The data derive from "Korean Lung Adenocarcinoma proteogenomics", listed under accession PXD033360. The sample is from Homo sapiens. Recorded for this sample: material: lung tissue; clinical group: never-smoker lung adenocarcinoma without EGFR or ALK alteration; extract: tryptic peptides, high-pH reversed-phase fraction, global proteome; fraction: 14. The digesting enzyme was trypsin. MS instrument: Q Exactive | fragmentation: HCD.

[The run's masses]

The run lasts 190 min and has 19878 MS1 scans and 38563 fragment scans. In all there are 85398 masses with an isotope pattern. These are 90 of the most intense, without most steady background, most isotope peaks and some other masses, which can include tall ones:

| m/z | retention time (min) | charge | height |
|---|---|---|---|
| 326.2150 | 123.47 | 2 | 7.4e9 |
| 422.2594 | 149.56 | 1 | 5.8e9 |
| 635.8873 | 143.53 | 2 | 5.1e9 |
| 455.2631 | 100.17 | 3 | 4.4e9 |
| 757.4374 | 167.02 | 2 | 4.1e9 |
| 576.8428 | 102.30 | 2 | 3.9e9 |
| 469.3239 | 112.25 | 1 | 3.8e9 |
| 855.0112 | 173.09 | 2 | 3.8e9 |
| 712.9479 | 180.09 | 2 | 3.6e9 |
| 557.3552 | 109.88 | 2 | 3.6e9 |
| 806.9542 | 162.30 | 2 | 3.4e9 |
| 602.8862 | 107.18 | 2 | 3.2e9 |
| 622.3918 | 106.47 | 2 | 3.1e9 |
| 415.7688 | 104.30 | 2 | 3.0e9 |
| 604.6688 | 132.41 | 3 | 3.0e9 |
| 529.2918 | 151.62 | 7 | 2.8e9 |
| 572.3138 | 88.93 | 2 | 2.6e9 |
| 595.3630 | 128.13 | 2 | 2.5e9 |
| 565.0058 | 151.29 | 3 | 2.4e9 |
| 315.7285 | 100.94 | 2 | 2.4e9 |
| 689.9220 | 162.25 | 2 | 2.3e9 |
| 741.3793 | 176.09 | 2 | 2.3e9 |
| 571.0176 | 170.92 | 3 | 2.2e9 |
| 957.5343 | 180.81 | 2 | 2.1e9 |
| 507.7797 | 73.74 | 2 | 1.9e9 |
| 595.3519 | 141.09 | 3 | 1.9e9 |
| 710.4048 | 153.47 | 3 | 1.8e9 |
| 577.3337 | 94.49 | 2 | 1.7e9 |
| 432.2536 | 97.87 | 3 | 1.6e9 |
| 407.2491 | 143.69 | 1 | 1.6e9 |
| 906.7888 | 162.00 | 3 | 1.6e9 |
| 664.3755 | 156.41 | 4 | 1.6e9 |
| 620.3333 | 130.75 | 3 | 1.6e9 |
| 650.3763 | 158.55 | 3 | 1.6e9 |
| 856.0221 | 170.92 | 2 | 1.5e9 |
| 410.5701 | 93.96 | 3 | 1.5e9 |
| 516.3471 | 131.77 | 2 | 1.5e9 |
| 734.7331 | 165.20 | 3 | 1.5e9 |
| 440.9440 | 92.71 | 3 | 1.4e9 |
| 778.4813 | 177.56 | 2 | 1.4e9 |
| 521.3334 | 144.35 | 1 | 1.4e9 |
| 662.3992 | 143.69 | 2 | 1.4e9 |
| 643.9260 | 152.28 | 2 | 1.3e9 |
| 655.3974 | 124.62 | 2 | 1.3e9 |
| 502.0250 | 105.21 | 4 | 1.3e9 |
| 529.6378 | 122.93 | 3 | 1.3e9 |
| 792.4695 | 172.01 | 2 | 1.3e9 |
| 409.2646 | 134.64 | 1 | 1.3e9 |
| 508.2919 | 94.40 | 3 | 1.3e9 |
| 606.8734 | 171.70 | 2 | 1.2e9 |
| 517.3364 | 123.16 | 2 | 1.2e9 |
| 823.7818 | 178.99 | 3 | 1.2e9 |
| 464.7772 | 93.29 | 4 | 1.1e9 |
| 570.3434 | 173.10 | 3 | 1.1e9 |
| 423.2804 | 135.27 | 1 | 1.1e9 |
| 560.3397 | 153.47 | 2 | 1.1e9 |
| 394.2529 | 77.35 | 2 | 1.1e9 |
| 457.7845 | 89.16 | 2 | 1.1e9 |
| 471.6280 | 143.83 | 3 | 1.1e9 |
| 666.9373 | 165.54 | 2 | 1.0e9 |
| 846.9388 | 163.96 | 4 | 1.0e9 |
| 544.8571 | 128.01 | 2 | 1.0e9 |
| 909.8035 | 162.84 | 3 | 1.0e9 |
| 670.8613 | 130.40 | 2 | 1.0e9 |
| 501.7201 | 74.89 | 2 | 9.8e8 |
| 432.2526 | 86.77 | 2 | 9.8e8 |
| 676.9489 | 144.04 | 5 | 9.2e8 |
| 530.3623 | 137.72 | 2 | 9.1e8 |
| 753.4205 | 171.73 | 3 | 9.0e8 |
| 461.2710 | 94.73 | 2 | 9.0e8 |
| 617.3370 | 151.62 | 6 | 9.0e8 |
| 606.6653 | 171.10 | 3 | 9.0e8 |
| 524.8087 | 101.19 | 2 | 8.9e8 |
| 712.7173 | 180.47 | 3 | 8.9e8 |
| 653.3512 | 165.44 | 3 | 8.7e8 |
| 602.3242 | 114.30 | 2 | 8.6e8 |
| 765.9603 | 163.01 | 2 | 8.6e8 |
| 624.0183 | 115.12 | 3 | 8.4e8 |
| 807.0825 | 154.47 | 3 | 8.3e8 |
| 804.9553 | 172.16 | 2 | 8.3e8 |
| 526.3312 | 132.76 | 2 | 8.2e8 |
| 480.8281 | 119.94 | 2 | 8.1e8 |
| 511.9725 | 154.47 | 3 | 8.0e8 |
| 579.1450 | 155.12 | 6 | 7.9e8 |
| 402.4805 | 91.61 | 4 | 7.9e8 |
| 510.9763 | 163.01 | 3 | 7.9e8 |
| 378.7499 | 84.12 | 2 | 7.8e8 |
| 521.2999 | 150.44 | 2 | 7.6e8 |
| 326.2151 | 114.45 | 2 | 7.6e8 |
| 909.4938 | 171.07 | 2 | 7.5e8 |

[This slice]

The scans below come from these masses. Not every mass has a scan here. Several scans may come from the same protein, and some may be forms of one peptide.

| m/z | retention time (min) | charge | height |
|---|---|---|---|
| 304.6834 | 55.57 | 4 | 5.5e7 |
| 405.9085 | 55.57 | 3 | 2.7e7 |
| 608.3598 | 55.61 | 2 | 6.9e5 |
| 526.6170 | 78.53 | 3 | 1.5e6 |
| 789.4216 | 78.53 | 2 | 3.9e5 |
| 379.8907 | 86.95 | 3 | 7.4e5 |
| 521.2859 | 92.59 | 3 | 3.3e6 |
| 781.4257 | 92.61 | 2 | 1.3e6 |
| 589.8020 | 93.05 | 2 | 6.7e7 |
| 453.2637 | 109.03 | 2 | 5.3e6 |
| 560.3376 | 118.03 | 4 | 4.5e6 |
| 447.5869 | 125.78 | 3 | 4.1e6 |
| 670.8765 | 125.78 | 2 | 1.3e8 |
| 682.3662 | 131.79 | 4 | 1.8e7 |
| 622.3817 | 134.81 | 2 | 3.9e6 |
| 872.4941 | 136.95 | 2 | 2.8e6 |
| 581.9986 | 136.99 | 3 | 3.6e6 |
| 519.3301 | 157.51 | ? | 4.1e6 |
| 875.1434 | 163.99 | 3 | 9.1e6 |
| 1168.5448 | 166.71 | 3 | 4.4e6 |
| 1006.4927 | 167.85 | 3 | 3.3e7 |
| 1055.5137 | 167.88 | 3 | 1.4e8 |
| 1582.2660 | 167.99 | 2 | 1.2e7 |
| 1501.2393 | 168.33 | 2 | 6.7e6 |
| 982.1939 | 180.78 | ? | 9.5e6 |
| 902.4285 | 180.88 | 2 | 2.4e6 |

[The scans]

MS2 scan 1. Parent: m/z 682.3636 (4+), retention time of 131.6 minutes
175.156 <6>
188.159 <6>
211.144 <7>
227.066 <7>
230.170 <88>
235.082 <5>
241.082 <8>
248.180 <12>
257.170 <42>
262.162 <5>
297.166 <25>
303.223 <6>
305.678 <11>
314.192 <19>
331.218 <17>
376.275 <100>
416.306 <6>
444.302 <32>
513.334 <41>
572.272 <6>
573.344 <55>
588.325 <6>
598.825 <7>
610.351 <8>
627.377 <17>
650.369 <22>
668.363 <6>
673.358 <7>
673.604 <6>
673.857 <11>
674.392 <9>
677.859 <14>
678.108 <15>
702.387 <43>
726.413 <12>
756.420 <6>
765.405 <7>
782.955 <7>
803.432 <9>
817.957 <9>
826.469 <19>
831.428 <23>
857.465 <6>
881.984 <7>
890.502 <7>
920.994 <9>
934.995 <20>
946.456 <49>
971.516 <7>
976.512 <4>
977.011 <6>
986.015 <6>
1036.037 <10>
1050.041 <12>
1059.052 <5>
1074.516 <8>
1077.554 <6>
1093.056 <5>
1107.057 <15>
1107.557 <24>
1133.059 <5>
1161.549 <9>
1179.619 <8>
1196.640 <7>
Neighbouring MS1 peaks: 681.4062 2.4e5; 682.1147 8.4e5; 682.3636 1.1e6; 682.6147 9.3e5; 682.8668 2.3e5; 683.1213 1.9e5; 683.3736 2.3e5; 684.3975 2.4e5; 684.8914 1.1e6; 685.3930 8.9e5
Hits:
  (+229.16)-TLEEEDQSIVRPLETENHK(+229.16) with an M+1 precursor, 0.99
Source protein: Nestin (NES, P48681)
Peak assignments:
376.275,y1
230.170,intact tag
573.344,b3
946.456,b6
702.387,b4
257.170,y2++
513.334,y2
444.302,b2
1107.557,b17++ 13C
831.428,b5
934.995,b14++
826.469,y12++
314.192,y3++
331.218,b1
627.377,y3
678.108,precursor-NH3++++ 13C
1107.057,b17++
677.859,precursor-NH3++++
1050.041,b16++
726.413,y10++
305.678,y3-NH3++
803.432,a5
1161.549,b8
817.957,y12-NH3++
674.392,a4
1074.516,b7
1179.619,y8-NH3
610.351,y3-NH3
890.502,y13++
1196.640,y8
211.144,int PL
598.825,y8++
881.984,y13-NH3++
782.955,y11++
765.405,b11++
756.420,y4
857.465,y5
977.011,b15-NH3++
303.223,a1
668.363,y9-NH3++
416.306,a2
1133.059,y17-NH3++
976.512,b15-H2O++

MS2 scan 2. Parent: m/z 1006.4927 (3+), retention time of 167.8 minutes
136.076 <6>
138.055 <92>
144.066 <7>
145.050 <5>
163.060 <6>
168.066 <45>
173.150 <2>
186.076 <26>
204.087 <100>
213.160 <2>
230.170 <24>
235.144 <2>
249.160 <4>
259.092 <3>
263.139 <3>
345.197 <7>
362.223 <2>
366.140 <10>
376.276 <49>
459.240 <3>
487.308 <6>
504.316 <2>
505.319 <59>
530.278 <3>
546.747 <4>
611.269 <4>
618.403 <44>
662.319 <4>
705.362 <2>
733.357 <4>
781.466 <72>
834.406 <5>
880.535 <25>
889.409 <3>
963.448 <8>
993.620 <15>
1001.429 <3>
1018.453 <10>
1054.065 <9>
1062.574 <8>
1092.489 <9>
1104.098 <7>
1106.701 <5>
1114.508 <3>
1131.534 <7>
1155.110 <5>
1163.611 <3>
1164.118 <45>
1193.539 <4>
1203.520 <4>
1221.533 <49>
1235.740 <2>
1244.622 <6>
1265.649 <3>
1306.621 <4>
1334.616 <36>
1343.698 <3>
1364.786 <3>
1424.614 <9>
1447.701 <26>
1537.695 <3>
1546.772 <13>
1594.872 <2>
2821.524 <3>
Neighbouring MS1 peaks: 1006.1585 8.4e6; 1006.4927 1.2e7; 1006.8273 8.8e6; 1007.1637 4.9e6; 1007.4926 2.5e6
Hits:
  (+229.16)-DN(+892.32)ATEEEILVYLEK(+229.16) with an M+1 precursor, 0.90
Source protein: Prosaposin (PSAP, P07602)
Peak assignments:
204.087,oxonium HexNAc
138.055,oxonium HexNAc fragment
781.466,y4
505.319,y2
376.276,y1
168.066,oxonium HexNAc-2H2O
1164.118,Y1++
618.403,y3
186.076,oxonium HexNAc-H2O
880.535,y5
230.170,intact tag
993.620,y6
366.140,oxonium HexHexNAc
1018.453,b7
1062.574,Y0++
345.197,b1
1131.534,b8
144.066,oxonium HexNAc fragment
487.308,y2-H2O
136.076,Y immonium
1244.622,b9
1106.701,y7
1265.649,Y2++
1001.429,b7-NH3
530.278,b3
1114.508,b8-NH3
459.240,b2
263.139,int VY
1343.698,b10
1364.786,y9
259.092,int EE
889.409,b6
1235.740,y8
1594.872,y11
213.160,int LV
235.144,int VY-CO

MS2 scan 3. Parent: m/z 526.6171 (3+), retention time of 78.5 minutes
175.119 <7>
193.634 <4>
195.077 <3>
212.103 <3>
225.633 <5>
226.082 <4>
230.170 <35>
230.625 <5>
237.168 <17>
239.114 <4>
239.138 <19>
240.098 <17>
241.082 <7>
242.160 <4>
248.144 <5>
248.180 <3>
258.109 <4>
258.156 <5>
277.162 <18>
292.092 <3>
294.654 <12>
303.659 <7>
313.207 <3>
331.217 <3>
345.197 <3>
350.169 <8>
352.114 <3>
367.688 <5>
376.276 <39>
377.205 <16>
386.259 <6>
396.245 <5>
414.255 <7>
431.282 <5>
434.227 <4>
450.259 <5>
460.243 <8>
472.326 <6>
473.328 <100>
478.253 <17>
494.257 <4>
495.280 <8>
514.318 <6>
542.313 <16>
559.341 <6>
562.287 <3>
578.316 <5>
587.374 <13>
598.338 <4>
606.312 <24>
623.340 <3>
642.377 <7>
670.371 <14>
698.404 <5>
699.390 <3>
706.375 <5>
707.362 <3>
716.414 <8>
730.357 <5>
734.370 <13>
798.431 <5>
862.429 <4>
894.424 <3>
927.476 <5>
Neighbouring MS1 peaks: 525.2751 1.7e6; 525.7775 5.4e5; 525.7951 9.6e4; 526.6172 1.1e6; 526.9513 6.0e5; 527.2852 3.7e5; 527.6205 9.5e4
Hits:
  (+229.16)-M(+15.99)TQQQENPK(+229.16), 0.99
Source protein: Protein flightless-1 homolog (FLII, Q13045)
Peak assignments:
473.328,y2
376.276,y1
230.170,intact tag
606.312,b3
237.168,y2++
478.253,b2
240.098,int QE-H2O
542.313,b3-CH4SO
377.205,b1
670.371,b4-CH4SO
734.370,b4
587.374,y3
716.414,y4
460.243,b2-H2O
414.255,b2-CH4SO
578.316,a3
698.404,y4-H2O
927.476,b6-CH4SO
798.431,b5-CH4SO
706.375,a4
450.259,a2
862.429,b5
258.109,int QE
699.390,y4-NH3
212.103,int NP

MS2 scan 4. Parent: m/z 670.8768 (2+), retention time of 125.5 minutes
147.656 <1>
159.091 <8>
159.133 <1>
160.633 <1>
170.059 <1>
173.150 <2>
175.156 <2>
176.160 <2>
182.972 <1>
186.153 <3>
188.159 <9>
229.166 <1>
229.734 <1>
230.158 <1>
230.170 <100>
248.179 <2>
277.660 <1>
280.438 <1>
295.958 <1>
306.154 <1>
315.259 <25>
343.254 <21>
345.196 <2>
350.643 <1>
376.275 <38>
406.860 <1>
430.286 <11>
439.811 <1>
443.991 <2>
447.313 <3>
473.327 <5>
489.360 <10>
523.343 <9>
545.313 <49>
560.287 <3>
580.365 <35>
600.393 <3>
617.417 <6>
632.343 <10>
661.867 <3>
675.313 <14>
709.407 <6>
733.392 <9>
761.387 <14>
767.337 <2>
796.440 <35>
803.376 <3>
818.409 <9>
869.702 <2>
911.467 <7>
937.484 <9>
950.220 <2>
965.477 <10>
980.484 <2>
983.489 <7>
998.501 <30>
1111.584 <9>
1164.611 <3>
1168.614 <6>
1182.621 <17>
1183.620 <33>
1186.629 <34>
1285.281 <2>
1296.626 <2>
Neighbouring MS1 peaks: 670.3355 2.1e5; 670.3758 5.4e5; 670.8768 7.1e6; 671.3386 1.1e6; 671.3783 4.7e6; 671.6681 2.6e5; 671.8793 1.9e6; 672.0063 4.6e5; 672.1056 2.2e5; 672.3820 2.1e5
Hits:
  (+229.16)-ISDSEGFK(+229.16), 0.99
Source protein: Splicing factor, proline- and glutamine-rich (SFPQ, P23246)
Peak assignments:
230.170,intact tag
545.313,b3
376.275,y1
580.365,y3
796.440,y5
998.501,y7
315.259,a1
343.254,b1
761.387,b5
430.286,b2
965.477,b7
632.343,b4
523.343,y2
733.392,a5
818.409,b6
937.484,a7
911.467,y6
709.407,y4
661.867,precursor-H2O++
980.484,y7-H2O

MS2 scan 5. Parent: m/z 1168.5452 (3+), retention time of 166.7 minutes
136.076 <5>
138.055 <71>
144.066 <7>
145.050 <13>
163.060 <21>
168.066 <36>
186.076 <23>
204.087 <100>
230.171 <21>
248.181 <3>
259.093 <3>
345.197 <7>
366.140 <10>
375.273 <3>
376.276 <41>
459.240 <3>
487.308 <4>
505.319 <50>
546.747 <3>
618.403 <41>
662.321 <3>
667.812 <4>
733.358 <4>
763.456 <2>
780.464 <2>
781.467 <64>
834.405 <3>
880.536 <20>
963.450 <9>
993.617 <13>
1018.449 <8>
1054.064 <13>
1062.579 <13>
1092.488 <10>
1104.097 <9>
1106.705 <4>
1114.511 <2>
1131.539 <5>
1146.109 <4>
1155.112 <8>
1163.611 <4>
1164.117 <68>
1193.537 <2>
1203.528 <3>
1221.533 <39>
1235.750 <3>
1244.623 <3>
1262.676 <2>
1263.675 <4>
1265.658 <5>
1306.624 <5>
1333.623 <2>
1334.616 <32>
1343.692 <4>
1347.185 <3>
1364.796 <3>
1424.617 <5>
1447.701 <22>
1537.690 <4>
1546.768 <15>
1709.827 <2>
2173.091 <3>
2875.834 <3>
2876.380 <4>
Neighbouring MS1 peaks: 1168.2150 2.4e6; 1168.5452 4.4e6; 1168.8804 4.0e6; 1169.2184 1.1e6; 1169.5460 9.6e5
Hits:
  (+229.16)-DN(+1378.48)ATEEEILVYLEK(+229.16) with an M+1 precursor, 0.90
Source protein: Prosaposin (PSAP, P07602)
Peak assignments:
204.087,oxonium HexNAc
138.055,oxonium HexNAc fragment
1164.117,Y1++
781.467,y4
505.319,y2
376.276,y1
618.403,y3
168.066,oxonium HexNAc-2H2O
186.076,oxonium HexNAc-H2O
230.171,intact tag
880.536,y5
1062.579,Y0++
993.617,y6
366.140,oxonium HexHexNAc
1018.449,b7
144.066,oxonium HexNAc fragment
345.197,b1
1265.658,Y2++
136.076,Y immonium
1131.539,b8
1106.705,y7
487.308,y2-H2O
1343.692,b10
1364.796,y9
259.093,int EE
1244.623,b9
459.240,b2
1235.750,y8
1114.511,b8-NH3
763.456,y4-H2O

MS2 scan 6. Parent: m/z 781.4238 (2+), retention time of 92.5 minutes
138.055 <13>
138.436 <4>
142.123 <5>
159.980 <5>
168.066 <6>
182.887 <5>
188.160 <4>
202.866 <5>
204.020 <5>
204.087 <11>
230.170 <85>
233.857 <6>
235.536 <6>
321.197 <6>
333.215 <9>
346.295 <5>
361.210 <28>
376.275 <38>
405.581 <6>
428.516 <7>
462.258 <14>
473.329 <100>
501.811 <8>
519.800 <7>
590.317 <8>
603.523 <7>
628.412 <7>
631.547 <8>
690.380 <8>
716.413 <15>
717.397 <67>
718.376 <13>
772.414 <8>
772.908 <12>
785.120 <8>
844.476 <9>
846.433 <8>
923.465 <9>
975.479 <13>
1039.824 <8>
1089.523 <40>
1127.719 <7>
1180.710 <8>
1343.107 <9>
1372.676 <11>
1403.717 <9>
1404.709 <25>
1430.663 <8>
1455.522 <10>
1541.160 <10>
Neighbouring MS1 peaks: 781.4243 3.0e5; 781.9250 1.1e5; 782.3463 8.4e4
Compared with scan 3, the neutral mass is about 16.00 Da lighter. Shared peaks include scan 3's y1, y2 and y4. Shifted by that mass: that scan's b1 to 361.210, b2 to 462.258, b3 to 590.317, b4 to 718.376, b5 to 846.433.
Hits:
  (+229.16)-MTQQQENPK(+229.16), 0.99
Source protein: Protein flightless-1 homolog (FLII, Q13045)
Peak assignments:
473.329,y2
230.170,intact tag
1089.523,b7
376.275,y1
361.210,b1
716.413,y4
462.258,b2
975.479,b6
718.376,b4
772.908,precursor-NH3++
844.476,y5
333.215,a1
846.433,b5
690.380,a4
590.317,b3
772.414,precursor-H2O++

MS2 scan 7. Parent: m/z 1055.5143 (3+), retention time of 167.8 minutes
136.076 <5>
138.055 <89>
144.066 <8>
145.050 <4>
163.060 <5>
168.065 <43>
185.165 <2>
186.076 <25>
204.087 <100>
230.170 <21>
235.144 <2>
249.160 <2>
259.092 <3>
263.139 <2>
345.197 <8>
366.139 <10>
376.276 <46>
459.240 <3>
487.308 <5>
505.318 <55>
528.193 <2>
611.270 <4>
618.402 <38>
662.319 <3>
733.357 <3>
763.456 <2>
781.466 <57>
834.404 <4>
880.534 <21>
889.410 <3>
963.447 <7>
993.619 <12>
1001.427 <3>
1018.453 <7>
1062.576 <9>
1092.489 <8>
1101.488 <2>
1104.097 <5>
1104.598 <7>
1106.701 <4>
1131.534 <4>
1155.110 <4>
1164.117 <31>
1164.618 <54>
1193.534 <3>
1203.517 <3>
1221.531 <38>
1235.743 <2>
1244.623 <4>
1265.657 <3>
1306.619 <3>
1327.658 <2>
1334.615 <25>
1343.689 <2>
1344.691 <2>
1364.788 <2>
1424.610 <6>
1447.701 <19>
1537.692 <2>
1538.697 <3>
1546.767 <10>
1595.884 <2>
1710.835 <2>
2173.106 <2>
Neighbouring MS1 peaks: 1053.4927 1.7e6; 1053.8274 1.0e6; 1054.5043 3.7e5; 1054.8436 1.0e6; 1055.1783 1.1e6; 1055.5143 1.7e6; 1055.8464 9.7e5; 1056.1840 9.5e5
Hits:
  (+229.16)-DNATEEEILVYLEK(+229.16) with an N-glycan of about 1038 Da, composition not settled, taking the precursor as the M+2 isotope peak, 0.90
Source protein: Prosaposin (PSAP, P07602)
Peak assignments:
204.087,oxonium HexNAc
138.055,oxonium HexNAc fragment
781.466,y4
505.318,y2
1164.618,Y1++ 13C
376.276,y1
168.065,oxonium HexNAc-2H2O
618.402,y3
1164.117,Y1++
186.076,oxonium HexNAc-H2O
880.534,y5
230.170,intact tag
993.619,y6
366.139,oxonium HexHexNAc
1062.576,Y0++
144.066,oxonium HexNAc fragment
345.197,b1
1018.453,b7
136.076,Y immonium
487.308,y2-H2O
1244.623,b9
1131.534,b8
1106.701,y7
459.240,b2
889.410,b6
1265.657,Y2++
259.092,int EE
1001.427,b7-NH3
235.144,int VY-CO
1344.691,b10 13C
1343.689,b10
1235.743,y8
263.139,int VY
528.193,oxonium Hex2HexNAc
1364.788,y9
763.456,y4-H2O

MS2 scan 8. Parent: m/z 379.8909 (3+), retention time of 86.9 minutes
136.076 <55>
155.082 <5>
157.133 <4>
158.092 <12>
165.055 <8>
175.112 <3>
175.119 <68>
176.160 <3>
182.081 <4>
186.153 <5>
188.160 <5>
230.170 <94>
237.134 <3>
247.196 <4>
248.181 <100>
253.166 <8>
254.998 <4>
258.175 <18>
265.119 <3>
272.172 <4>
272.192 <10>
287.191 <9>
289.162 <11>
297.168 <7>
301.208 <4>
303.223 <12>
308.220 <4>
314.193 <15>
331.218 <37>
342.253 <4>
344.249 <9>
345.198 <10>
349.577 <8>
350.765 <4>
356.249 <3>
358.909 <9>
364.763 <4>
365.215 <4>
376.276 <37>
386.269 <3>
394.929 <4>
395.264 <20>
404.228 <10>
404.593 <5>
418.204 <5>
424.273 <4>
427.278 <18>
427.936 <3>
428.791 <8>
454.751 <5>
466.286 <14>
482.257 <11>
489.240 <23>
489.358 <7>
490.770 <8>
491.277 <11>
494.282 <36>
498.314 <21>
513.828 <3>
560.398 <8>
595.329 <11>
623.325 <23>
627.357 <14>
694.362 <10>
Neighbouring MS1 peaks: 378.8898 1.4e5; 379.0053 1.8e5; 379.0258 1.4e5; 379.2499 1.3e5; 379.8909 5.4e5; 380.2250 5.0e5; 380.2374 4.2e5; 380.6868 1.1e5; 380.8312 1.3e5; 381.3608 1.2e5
Hits:
  (+229.16)-TYEALRR, 0.95
Source protein: Roquin-1 (RC3H1, Q5TC82)
Peak assignments:
230.170,intact tag
175.119,y1
136.076,Y immonium
331.218,b1
494.282,b2
623.325,b3
498.314,y4-NH3
427.278,y3-NH3
258.175,y4++
314.193,y2-NH3
627.357,y5-NH3
466.286,a2
303.223,a1
158.092,y1-NH3
595.329,a3
404.228,y6++
694.362,b4

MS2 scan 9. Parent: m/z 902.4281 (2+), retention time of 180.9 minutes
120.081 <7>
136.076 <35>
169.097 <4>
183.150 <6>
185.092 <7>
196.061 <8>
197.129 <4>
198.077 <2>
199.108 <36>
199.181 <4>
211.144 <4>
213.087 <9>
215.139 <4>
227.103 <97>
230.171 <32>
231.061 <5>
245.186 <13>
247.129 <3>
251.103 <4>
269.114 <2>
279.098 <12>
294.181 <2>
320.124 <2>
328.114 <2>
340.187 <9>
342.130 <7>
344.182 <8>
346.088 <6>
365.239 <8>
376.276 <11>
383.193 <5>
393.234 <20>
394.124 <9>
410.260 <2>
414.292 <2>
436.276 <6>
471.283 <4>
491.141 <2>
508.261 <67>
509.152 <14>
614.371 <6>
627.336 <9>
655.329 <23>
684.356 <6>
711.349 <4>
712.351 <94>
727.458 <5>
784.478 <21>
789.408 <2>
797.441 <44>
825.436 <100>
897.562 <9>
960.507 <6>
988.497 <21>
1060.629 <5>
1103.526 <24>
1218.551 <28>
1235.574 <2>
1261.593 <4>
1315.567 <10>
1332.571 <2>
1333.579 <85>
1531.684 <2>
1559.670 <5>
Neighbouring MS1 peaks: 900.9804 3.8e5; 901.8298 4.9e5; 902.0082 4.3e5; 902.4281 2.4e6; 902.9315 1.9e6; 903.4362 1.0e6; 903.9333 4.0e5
Hits:
  (+229.16)-YDFGIYDDDPEII, 0.99
Source protein: DnaJ homolog subfamily C member 10 (DNAJC10, Q8IXB1)
Peak assignments:
825.436,b5
227.103,int PE
712.351,b4
1333.579,b9
508.261,b2
797.441,a5
199.108,int PE-CO
136.076,Y immonium
230.171,intact tag
1218.551,b8
1103.526,b7
655.329,b3
988.497,b6
393.234,b1
509.152,int YDDD
245.186,y2
279.098,int YD
1315.567,b9-H2O
394.124,int YDD
213.087,int DP
340.187,int PEI
627.336,a3
365.239,a1
185.092,int DP-CO
342.130,int DPE
120.081,F immonium
960.507,a6
684.356,a4
346.088,int DDD
231.061,int DD
1559.670,b11
251.103,int YD-CO
471.283,y4
320.124,int DFG
1531.684,a11
328.114,int DDP

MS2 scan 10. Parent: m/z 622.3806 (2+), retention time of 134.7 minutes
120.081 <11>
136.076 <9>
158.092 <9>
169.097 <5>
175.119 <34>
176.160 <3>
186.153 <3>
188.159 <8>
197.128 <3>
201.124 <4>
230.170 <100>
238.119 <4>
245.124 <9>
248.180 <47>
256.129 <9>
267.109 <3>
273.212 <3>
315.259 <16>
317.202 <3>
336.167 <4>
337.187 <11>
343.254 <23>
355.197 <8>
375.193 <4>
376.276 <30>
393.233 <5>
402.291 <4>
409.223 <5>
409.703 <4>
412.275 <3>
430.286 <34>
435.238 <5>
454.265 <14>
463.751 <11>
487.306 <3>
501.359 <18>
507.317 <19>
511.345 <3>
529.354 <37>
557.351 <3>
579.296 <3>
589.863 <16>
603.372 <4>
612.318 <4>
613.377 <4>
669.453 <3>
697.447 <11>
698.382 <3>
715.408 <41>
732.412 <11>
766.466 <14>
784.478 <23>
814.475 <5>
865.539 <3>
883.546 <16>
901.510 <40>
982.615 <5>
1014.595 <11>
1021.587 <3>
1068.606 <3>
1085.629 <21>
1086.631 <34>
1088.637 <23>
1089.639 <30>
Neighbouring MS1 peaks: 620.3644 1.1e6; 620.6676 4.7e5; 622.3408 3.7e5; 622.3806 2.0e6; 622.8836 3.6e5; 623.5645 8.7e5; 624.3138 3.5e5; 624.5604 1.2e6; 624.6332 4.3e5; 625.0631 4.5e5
Hits:
  (+229.16)-LSVPASVVSR, 0.99
Source protein: Ankyrin repeat and KH domain-containing protein 1 (ANKHD1, Q8IWZ3)
Peak assignments:
230.170,intact tag
715.408,y7
901.510,y9
529.354,b3
175.119,y1
430.286,b2
343.254,b1
784.478,b6
501.359,a3
315.259,a1
883.546,b7
766.466,b6-H2O
454.265,int PASVV
697.447,b5
256.129,int PAS
245.124,y2-NH3
158.092,y1-NH3
355.197,int SVPA
814.475,y8
169.097,int PA
982.615,b8
238.119,int PAS-H2O
613.377,precursor-H2O++
402.291,a2
698.382,y7-NH3
669.453,a5
511.345,b3-H2O
412.275,b2-H2O
197.128,int VP
865.539,b7-H2O

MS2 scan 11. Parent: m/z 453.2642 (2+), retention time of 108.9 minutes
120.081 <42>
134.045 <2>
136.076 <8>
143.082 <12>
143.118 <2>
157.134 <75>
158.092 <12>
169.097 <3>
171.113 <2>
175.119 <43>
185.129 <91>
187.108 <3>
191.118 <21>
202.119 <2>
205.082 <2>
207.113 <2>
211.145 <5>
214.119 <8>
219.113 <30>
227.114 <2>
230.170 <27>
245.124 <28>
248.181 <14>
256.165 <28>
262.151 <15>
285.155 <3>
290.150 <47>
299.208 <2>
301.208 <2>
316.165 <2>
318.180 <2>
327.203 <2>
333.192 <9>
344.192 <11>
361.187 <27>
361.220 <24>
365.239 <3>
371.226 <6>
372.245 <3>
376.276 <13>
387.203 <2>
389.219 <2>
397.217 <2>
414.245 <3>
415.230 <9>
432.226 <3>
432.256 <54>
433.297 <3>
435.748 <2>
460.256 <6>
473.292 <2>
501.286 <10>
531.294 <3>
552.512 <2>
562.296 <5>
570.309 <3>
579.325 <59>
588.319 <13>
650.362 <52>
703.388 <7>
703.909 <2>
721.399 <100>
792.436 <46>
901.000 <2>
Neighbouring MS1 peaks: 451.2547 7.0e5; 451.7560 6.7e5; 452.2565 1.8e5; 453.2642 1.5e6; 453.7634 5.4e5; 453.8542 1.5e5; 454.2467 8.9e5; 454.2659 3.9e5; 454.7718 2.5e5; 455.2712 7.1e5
Hits: unidentified

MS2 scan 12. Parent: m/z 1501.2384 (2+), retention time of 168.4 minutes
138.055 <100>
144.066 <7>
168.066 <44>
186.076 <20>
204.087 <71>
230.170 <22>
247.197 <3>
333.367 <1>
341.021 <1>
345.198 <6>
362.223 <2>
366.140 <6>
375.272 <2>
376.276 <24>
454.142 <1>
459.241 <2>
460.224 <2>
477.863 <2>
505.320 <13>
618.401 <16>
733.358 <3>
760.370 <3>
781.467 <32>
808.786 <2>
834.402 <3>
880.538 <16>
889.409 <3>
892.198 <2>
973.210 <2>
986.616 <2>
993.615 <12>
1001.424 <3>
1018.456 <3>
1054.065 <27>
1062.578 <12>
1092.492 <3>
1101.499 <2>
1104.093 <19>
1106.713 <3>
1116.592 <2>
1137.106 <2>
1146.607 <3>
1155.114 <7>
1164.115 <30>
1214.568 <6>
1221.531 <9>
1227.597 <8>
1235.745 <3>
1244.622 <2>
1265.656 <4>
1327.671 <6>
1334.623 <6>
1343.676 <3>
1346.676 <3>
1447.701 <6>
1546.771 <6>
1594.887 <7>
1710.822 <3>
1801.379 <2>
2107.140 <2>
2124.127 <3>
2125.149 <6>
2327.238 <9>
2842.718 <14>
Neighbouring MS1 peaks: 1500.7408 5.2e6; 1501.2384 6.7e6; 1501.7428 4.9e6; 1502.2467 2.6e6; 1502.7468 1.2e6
Hits:
  (+229.16)-DNATEEEILVYLEK(+229.16) plus an N-glycan near 876 Da; its composition is open, taking the precursor as the M+1 isotope peak, 0.90
Source protein: Prosaposin (PSAP, P07602)
Peak assignments:
138.055,oxonium HexNAc fragment
204.087,oxonium HexNAc
168.066,oxonium HexNAc-2H2O
781.467,y4
1164.115,Y1++
376.276,y1
230.170,intact tag
186.076,oxonium HexNAc-H2O
880.538,y5
618.401,y3
505.320,y2
993.615,y6
1062.578,Y0++
2327.238,Y1
1227.597,b9-NH3
144.066,oxonium HexNAc fragment
1594.887,y11
345.198,b1
366.140,oxonium HexHexNAc
1265.656,Y2++
1106.713,y7
1235.745,y8
1346.676,Y3++
1018.456,b7
760.370,b5
1001.424,b7-NH3
1343.676,b10
889.409,b6
459.241,b2
1244.622,b9

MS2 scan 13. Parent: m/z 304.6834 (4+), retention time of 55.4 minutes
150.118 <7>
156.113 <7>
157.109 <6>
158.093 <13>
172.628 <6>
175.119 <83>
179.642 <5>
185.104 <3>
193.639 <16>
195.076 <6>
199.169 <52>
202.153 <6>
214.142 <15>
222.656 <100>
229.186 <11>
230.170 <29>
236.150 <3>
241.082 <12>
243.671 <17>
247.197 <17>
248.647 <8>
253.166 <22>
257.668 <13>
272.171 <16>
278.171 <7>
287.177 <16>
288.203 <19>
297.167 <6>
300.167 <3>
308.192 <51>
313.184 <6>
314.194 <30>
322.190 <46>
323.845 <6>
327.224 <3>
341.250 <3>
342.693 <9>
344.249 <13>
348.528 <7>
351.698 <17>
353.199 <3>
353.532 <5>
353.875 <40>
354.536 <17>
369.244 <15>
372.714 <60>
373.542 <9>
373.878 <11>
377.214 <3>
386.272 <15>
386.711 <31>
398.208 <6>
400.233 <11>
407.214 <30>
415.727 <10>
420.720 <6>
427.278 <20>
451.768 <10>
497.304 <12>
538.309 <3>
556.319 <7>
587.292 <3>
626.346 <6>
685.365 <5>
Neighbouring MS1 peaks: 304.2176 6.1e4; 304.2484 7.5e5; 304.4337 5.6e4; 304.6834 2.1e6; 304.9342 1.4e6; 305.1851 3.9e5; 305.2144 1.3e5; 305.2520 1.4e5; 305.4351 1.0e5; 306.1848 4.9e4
Hits:
  (+229.16)-RQEELRR, 0.98
Source protein: Splicing factor, proline- and glutamine-rich (SFPQ, P23246) (or a close relative)
Peak assignments:
222.656,y3++
175.119,y1
322.190,b3++
386.711,b4++
407.214,y6-NH3++
314.194,y2-NH3
230.170,intact tag
427.278,y3-NH3
351.698,y5++
193.639,b1++
287.177,y4++
214.142,y3-NH3++
386.272,b1
158.093,y1-NH3
257.668,b2++
497.304,b2-NH3
415.727,y6++
342.693,y5-H2O++
556.319,y4-NH3
278.171,y4-H2O++
313.184,b3-H2O++
157.109,y1-H2O
626.346,b3-NH3
685.365,y5-NH3

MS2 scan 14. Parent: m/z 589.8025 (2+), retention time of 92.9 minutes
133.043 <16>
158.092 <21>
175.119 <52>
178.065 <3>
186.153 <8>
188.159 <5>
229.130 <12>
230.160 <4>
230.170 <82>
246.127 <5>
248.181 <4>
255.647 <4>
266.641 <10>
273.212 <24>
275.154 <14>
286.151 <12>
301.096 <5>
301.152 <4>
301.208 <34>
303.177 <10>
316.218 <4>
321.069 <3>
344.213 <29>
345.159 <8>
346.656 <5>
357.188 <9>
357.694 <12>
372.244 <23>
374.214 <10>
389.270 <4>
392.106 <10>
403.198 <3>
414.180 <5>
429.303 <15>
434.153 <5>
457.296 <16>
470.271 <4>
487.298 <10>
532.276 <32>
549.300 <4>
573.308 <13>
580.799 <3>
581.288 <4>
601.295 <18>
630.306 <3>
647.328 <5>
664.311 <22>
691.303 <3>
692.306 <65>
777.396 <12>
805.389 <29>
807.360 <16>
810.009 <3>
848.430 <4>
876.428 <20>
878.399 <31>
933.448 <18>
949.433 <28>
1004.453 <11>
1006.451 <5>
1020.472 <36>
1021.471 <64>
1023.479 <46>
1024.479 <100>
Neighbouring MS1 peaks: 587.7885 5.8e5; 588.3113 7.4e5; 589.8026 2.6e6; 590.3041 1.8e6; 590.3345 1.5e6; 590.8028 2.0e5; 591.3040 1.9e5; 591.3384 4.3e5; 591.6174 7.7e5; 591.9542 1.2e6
Hits:
  (+229.16)-AAC(+57.02)C(+57.02)LAGAR, 0.99
Source protein: 6-phosphogluconolactonase (PGLS, O95336)
Peak assignments:
230.170,intact tag
692.306,b4
175.119,y1
301.208,b1
532.276,b3
878.399,y8
805.389,b5
273.212,a1
372.244,b2
664.311,a4
158.092,y1-NH3
876.428,b6
933.448,b7
133.043,C(cam) immonium
807.360,y7
777.396,a5
286.151,y3-NH3
229.130,y2-NH3
374.214,y4
487.298,y5
392.106,int AC(+57.02)C(+57.02)
303.177,y3
357.188,y4-NH3
345.159,int C(+57.02)LA
647.328,y6
434.153,int C(+57.02)C(+57.02)L
581.288,precursor-NH3++
470.271,y5-NH3
848.430,a6
630.306,y6-NH3
321.069,int C(+57.02)C(+57.02)
580.799,precursor-H2O++

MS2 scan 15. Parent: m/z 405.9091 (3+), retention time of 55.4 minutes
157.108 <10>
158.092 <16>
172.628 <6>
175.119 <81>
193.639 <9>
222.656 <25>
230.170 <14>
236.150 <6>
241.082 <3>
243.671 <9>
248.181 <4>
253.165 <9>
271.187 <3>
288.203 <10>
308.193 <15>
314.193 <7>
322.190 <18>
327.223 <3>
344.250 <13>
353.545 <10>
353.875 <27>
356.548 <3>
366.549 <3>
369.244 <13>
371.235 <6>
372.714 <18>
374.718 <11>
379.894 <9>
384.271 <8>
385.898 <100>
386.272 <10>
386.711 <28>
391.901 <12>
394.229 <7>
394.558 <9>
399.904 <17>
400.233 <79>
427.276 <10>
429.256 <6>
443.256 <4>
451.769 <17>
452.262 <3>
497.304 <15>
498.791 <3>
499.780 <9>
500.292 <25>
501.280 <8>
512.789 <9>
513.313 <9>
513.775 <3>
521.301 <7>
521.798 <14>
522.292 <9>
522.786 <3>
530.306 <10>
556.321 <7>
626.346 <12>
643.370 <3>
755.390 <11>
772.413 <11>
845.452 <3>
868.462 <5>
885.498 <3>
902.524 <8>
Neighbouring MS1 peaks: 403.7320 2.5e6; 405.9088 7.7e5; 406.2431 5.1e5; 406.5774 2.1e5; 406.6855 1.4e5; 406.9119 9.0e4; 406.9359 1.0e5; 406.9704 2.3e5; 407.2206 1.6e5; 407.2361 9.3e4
Same neutral mass as scan 13, at another charge and at about the same time. Shared peaks include scan 13's b1, b1++, b3++, b4++, y1 and y3++.
Hits:
  (+229.16)-RQEELRR, 0.85
Source protein: Splicing factor, proline- and glutamine-rich (SFPQ, P23246) (or a close relative)
Peak assignments:
175.119,y1
400.233,precursor-NH3+++
386.711,b4++
222.656,y3++
322.190,b3++
399.904,precursor-H2O+++
158.092,y1-NH3
497.304,b2-NH3
230.170,intact tag
626.346,b3-NH3
755.390,b4-NH3
772.413,b4
427.276,y3-NH3
386.272,b1
157.108,y1-H2O
193.639,b1++
512.789,b6-NH3++
556.321,y4-NH3
314.193,y2-NH3
521.301,b6++
443.256,b5++
885.498,b5
643.370,b3

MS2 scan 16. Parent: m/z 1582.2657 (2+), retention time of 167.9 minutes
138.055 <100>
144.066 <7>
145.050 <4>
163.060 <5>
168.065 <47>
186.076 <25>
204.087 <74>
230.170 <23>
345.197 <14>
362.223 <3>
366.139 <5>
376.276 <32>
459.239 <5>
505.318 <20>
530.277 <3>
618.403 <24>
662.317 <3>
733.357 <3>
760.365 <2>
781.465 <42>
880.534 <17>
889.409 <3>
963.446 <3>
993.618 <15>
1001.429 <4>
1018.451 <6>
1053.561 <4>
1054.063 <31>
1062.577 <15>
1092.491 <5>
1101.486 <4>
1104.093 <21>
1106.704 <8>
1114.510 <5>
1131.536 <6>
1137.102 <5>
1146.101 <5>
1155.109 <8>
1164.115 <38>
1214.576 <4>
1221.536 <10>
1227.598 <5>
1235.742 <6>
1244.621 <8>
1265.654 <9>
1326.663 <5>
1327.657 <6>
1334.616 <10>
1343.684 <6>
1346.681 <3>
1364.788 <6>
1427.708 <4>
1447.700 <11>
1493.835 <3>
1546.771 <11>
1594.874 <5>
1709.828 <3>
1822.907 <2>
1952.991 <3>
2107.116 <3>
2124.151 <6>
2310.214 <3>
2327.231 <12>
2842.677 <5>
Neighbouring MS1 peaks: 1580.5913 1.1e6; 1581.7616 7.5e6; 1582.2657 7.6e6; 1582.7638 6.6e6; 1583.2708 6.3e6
Hits:
  (+229.16)-DNATEEEILVYLEK(+229.16) plus an N-glycan near 1038 Da; its composition is open, taking the precursor as the M+1 isotope peak, 0.90
Source protein: Prosaposin (PSAP, P07602)
Peak assignments:
138.055,oxonium HexNAc fragment
204.087,oxonium HexNAc
168.065,oxonium HexNAc-2H2O
781.465,y4
1164.115,Y1++
376.276,y1
186.076,oxonium HexNAc-H2O
618.403,y3
230.170,intact tag
505.318,y2
880.534,y5
993.618,y6
1062.577,Y0++
345.197,b1
2327.231,Y1
1265.654,Y2++
1244.621,b9
1106.704,y7
144.066,oxonium HexNAc fragment
1235.742,y8
2124.151,Y0
1343.684,b10
1131.536,b8
1018.451,b7
1327.657,b10-NH3 13C
1364.788,y9
1326.663,b10-NH3
1594.874,y11
459.239,b2
1114.510,b8-NH3
1227.598,b9-NH3
366.139,oxonium HexHexNAc
1001.429,b7-NH3
1427.708,Y4++
1346.681,Y3++
1493.835,y10
889.409,b6
530.277,b3
760.365,b5

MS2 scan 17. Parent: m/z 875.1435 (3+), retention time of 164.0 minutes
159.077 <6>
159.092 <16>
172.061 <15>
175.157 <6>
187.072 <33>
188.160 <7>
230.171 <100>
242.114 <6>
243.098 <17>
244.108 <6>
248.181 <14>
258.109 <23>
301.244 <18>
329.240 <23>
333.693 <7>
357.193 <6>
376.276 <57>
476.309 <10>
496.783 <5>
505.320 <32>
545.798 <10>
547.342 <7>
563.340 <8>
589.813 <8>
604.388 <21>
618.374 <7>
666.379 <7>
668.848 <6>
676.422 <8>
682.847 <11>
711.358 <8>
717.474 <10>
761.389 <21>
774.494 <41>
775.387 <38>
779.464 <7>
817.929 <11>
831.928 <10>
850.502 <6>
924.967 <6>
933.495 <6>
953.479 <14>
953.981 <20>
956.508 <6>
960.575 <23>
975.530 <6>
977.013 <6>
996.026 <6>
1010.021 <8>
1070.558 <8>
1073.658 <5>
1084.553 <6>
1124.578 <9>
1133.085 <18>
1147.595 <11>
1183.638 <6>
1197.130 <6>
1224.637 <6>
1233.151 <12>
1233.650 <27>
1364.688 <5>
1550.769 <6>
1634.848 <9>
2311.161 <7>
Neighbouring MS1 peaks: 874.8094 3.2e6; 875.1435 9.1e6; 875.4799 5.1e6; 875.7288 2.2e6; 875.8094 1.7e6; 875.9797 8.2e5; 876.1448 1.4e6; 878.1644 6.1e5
Hits:
  (+229.16)-VFSIC(+57.02)RGEGEGQIWGLVEK(+229.16) with an M+1 precursor, 0.99
Source protein: Nestin (NES, P48681)
Peak assignments:
230.171,intact tag
376.276,y1
774.494,y5
775.387,b12++
187.072,int GE
505.320,y2
960.575,y6
329.240,b1
604.388,y3
953.981,b15++ 13C
301.244,a1
159.092,W immonium
953.479,b15++
682.847,b10++
1147.595,y18++
831.928,b13++
717.474,y4
476.309,b2
563.340,b3
711.358,b11++
676.422,b4
1010.021,b16++
589.813,b8++
357.193,int IWG
159.077,int GE-CO
975.530,b6-NH3
924.967,b14++
244.108,int WG
1073.658,y7
1364.688,b10
496.783,b6++

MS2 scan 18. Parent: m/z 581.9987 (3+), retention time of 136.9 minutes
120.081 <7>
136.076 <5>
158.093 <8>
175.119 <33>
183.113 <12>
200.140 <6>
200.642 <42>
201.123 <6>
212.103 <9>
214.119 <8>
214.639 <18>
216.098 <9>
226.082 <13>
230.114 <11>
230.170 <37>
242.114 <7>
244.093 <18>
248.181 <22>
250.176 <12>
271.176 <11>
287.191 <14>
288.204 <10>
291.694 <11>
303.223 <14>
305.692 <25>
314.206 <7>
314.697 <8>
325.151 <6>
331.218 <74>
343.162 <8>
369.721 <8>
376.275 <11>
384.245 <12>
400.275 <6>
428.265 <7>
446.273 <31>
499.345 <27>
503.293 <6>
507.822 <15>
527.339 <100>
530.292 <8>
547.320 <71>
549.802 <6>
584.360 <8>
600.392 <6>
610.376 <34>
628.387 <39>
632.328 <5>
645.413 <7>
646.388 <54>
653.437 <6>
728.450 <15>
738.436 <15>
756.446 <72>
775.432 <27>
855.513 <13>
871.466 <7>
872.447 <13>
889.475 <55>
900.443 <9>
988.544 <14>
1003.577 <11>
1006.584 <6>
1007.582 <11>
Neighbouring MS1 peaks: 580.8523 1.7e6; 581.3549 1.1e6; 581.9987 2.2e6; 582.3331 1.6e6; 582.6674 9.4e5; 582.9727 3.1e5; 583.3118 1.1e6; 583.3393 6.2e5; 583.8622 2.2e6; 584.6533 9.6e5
Hits:
  (+229.16)-TPVTQVNEVTGTLR, 0.99
Source protein: Large ribosomal subunit protein mL49 (MRPL49, Q13405)
Peak assignments:
527.339,b3
331.218,b1
756.446,b5
547.320,y5
889.475,y8
646.388,y6
628.387,b4
230.170,intact tag
610.376,b4-H2O
175.119,y1
446.273,y4
775.432,y7
499.345,a3
244.093,int NE
728.450,a5
738.436,b5-H2O
303.223,a1
988.544,y9
226.082,int NE-H2O
872.447,y8-NH3
855.513,b6
183.113,int VT-H2O
271.176,y2-NH3
230.114,int TQ
288.204,y2
212.103,int TQ-H2O
216.098,int NE-CO
343.162,int VNE
158.093,y1-NH3
214.119,int VN
530.292,y5-NH3
871.466,y8-H2O
428.265,y4-H2O
400.275,a2
549.802,y10-H2O++
201.123,int VT
325.151,int VNE-H2O
600.392,a4

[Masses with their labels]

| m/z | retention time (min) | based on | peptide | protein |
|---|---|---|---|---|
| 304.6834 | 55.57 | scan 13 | (+229.16)-RQEELRR | SFPQ (or a close relative) |
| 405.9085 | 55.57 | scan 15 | (+229.16)-RQEELRR | SFPQ (or a close relative) |
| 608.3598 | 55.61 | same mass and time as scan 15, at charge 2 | (+229.16)-RQEELRR | SFPQ (or a close relative) |
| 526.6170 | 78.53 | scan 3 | (+229.16)-M(+15.99)TQQQENPK(+229.16) | FLII |
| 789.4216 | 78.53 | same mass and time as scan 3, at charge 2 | (+229.16)-M(+15.99)TQQQENPK(+229.16) | FLII |
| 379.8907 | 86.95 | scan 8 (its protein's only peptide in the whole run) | (+229.16)-TYEALRR | RC3H1 (rests on one peptide) |
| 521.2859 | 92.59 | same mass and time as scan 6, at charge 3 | (+229.16)-MTQQQENPK(+229.16) | FLII |
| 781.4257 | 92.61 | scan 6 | (+229.16)-MTQQQENPK(+229.16) | FLII |
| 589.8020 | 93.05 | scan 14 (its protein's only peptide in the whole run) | (+229.16)-AAC(+57.02)C(+57.02)LAGAR | PGLS (rests on one peptide) |
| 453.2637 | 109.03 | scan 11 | not assigned | - |
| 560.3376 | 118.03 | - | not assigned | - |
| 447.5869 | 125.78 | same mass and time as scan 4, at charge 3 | (+229.16)-ISDSEGFK(+229.16) | SFPQ |
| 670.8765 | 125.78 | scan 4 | (+229.16)-ISDSEGFK(+229.16) | SFPQ |
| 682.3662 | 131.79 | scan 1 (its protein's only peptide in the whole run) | (+229.16)-TLEEEDQSIVRPLETENHK(+229.16) with an M+1 precursor | NES (rests on one peptide) |
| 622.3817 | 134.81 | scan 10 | (+229.16)-LSVPASVVSR | ANKHD1 |
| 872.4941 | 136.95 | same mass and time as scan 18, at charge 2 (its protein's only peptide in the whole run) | (+229.16)-TPVTQVNEVTGTLR | MRPL49 (rests on one peptide) |
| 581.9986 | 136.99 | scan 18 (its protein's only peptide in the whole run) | (+229.16)-TPVTQVNEVTGTLR | MRPL49 (rests on one peptide) |
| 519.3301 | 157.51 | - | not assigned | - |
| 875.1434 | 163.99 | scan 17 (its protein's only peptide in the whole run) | (+229.16)-VFSIC(+57.02)RGEGEGQIWGLVEK(+229.16) with an M+1 precursor | NES (rests on one peptide) |
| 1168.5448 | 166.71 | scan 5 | (+229.16)-DN(+1378.48)ATEEEILVYLEK(+229.16) with an M+1 precursor | PSAP |
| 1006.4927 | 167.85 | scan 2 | (+229.16)-DN(+892.32)ATEEEILVYLEK(+229.16) with an M+1 precursor | PSAP |
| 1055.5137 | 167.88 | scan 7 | (+229.16)-DNATEEEILVYLEK(+229.16) plus an N-glycan near 1038 Da; its composition is open, taking the precursor as the M+2 isotope peak | PSAP |
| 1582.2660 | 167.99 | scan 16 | (+229.16)-DNATEEEILVYLEK(+229.16) with an N-glycan of about 1038 Da, composition not settled, taking the precursor as the M+1 isotope peak | PSAP |
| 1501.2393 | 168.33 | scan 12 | (+229.16)-DNATEEEILVYLEK(+229.16) plus an N-glycan near 876 Da; its composition is open, taking the precursor as the M+1 isotope peak | PSAP |
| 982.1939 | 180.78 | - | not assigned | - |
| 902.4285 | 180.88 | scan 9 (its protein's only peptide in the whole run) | (+229.16)-YDFGIYDDDPEII | DNAJC10 (rests on one peptide) |

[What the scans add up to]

- Scans 1 and 17: 2 peptides of Nestin (NES, P48681). These scans cover residues 489-507 and 724-742 of its 1621 residues.
- Scans 4, 13 and 15: 2 peptides of Splicing factor, proline- and glutamine-rich (SFPQ, P23246). These scans cover residues 272-279 and 542-548 of its 707 residues. 1 of the peptides could also come from a close relative.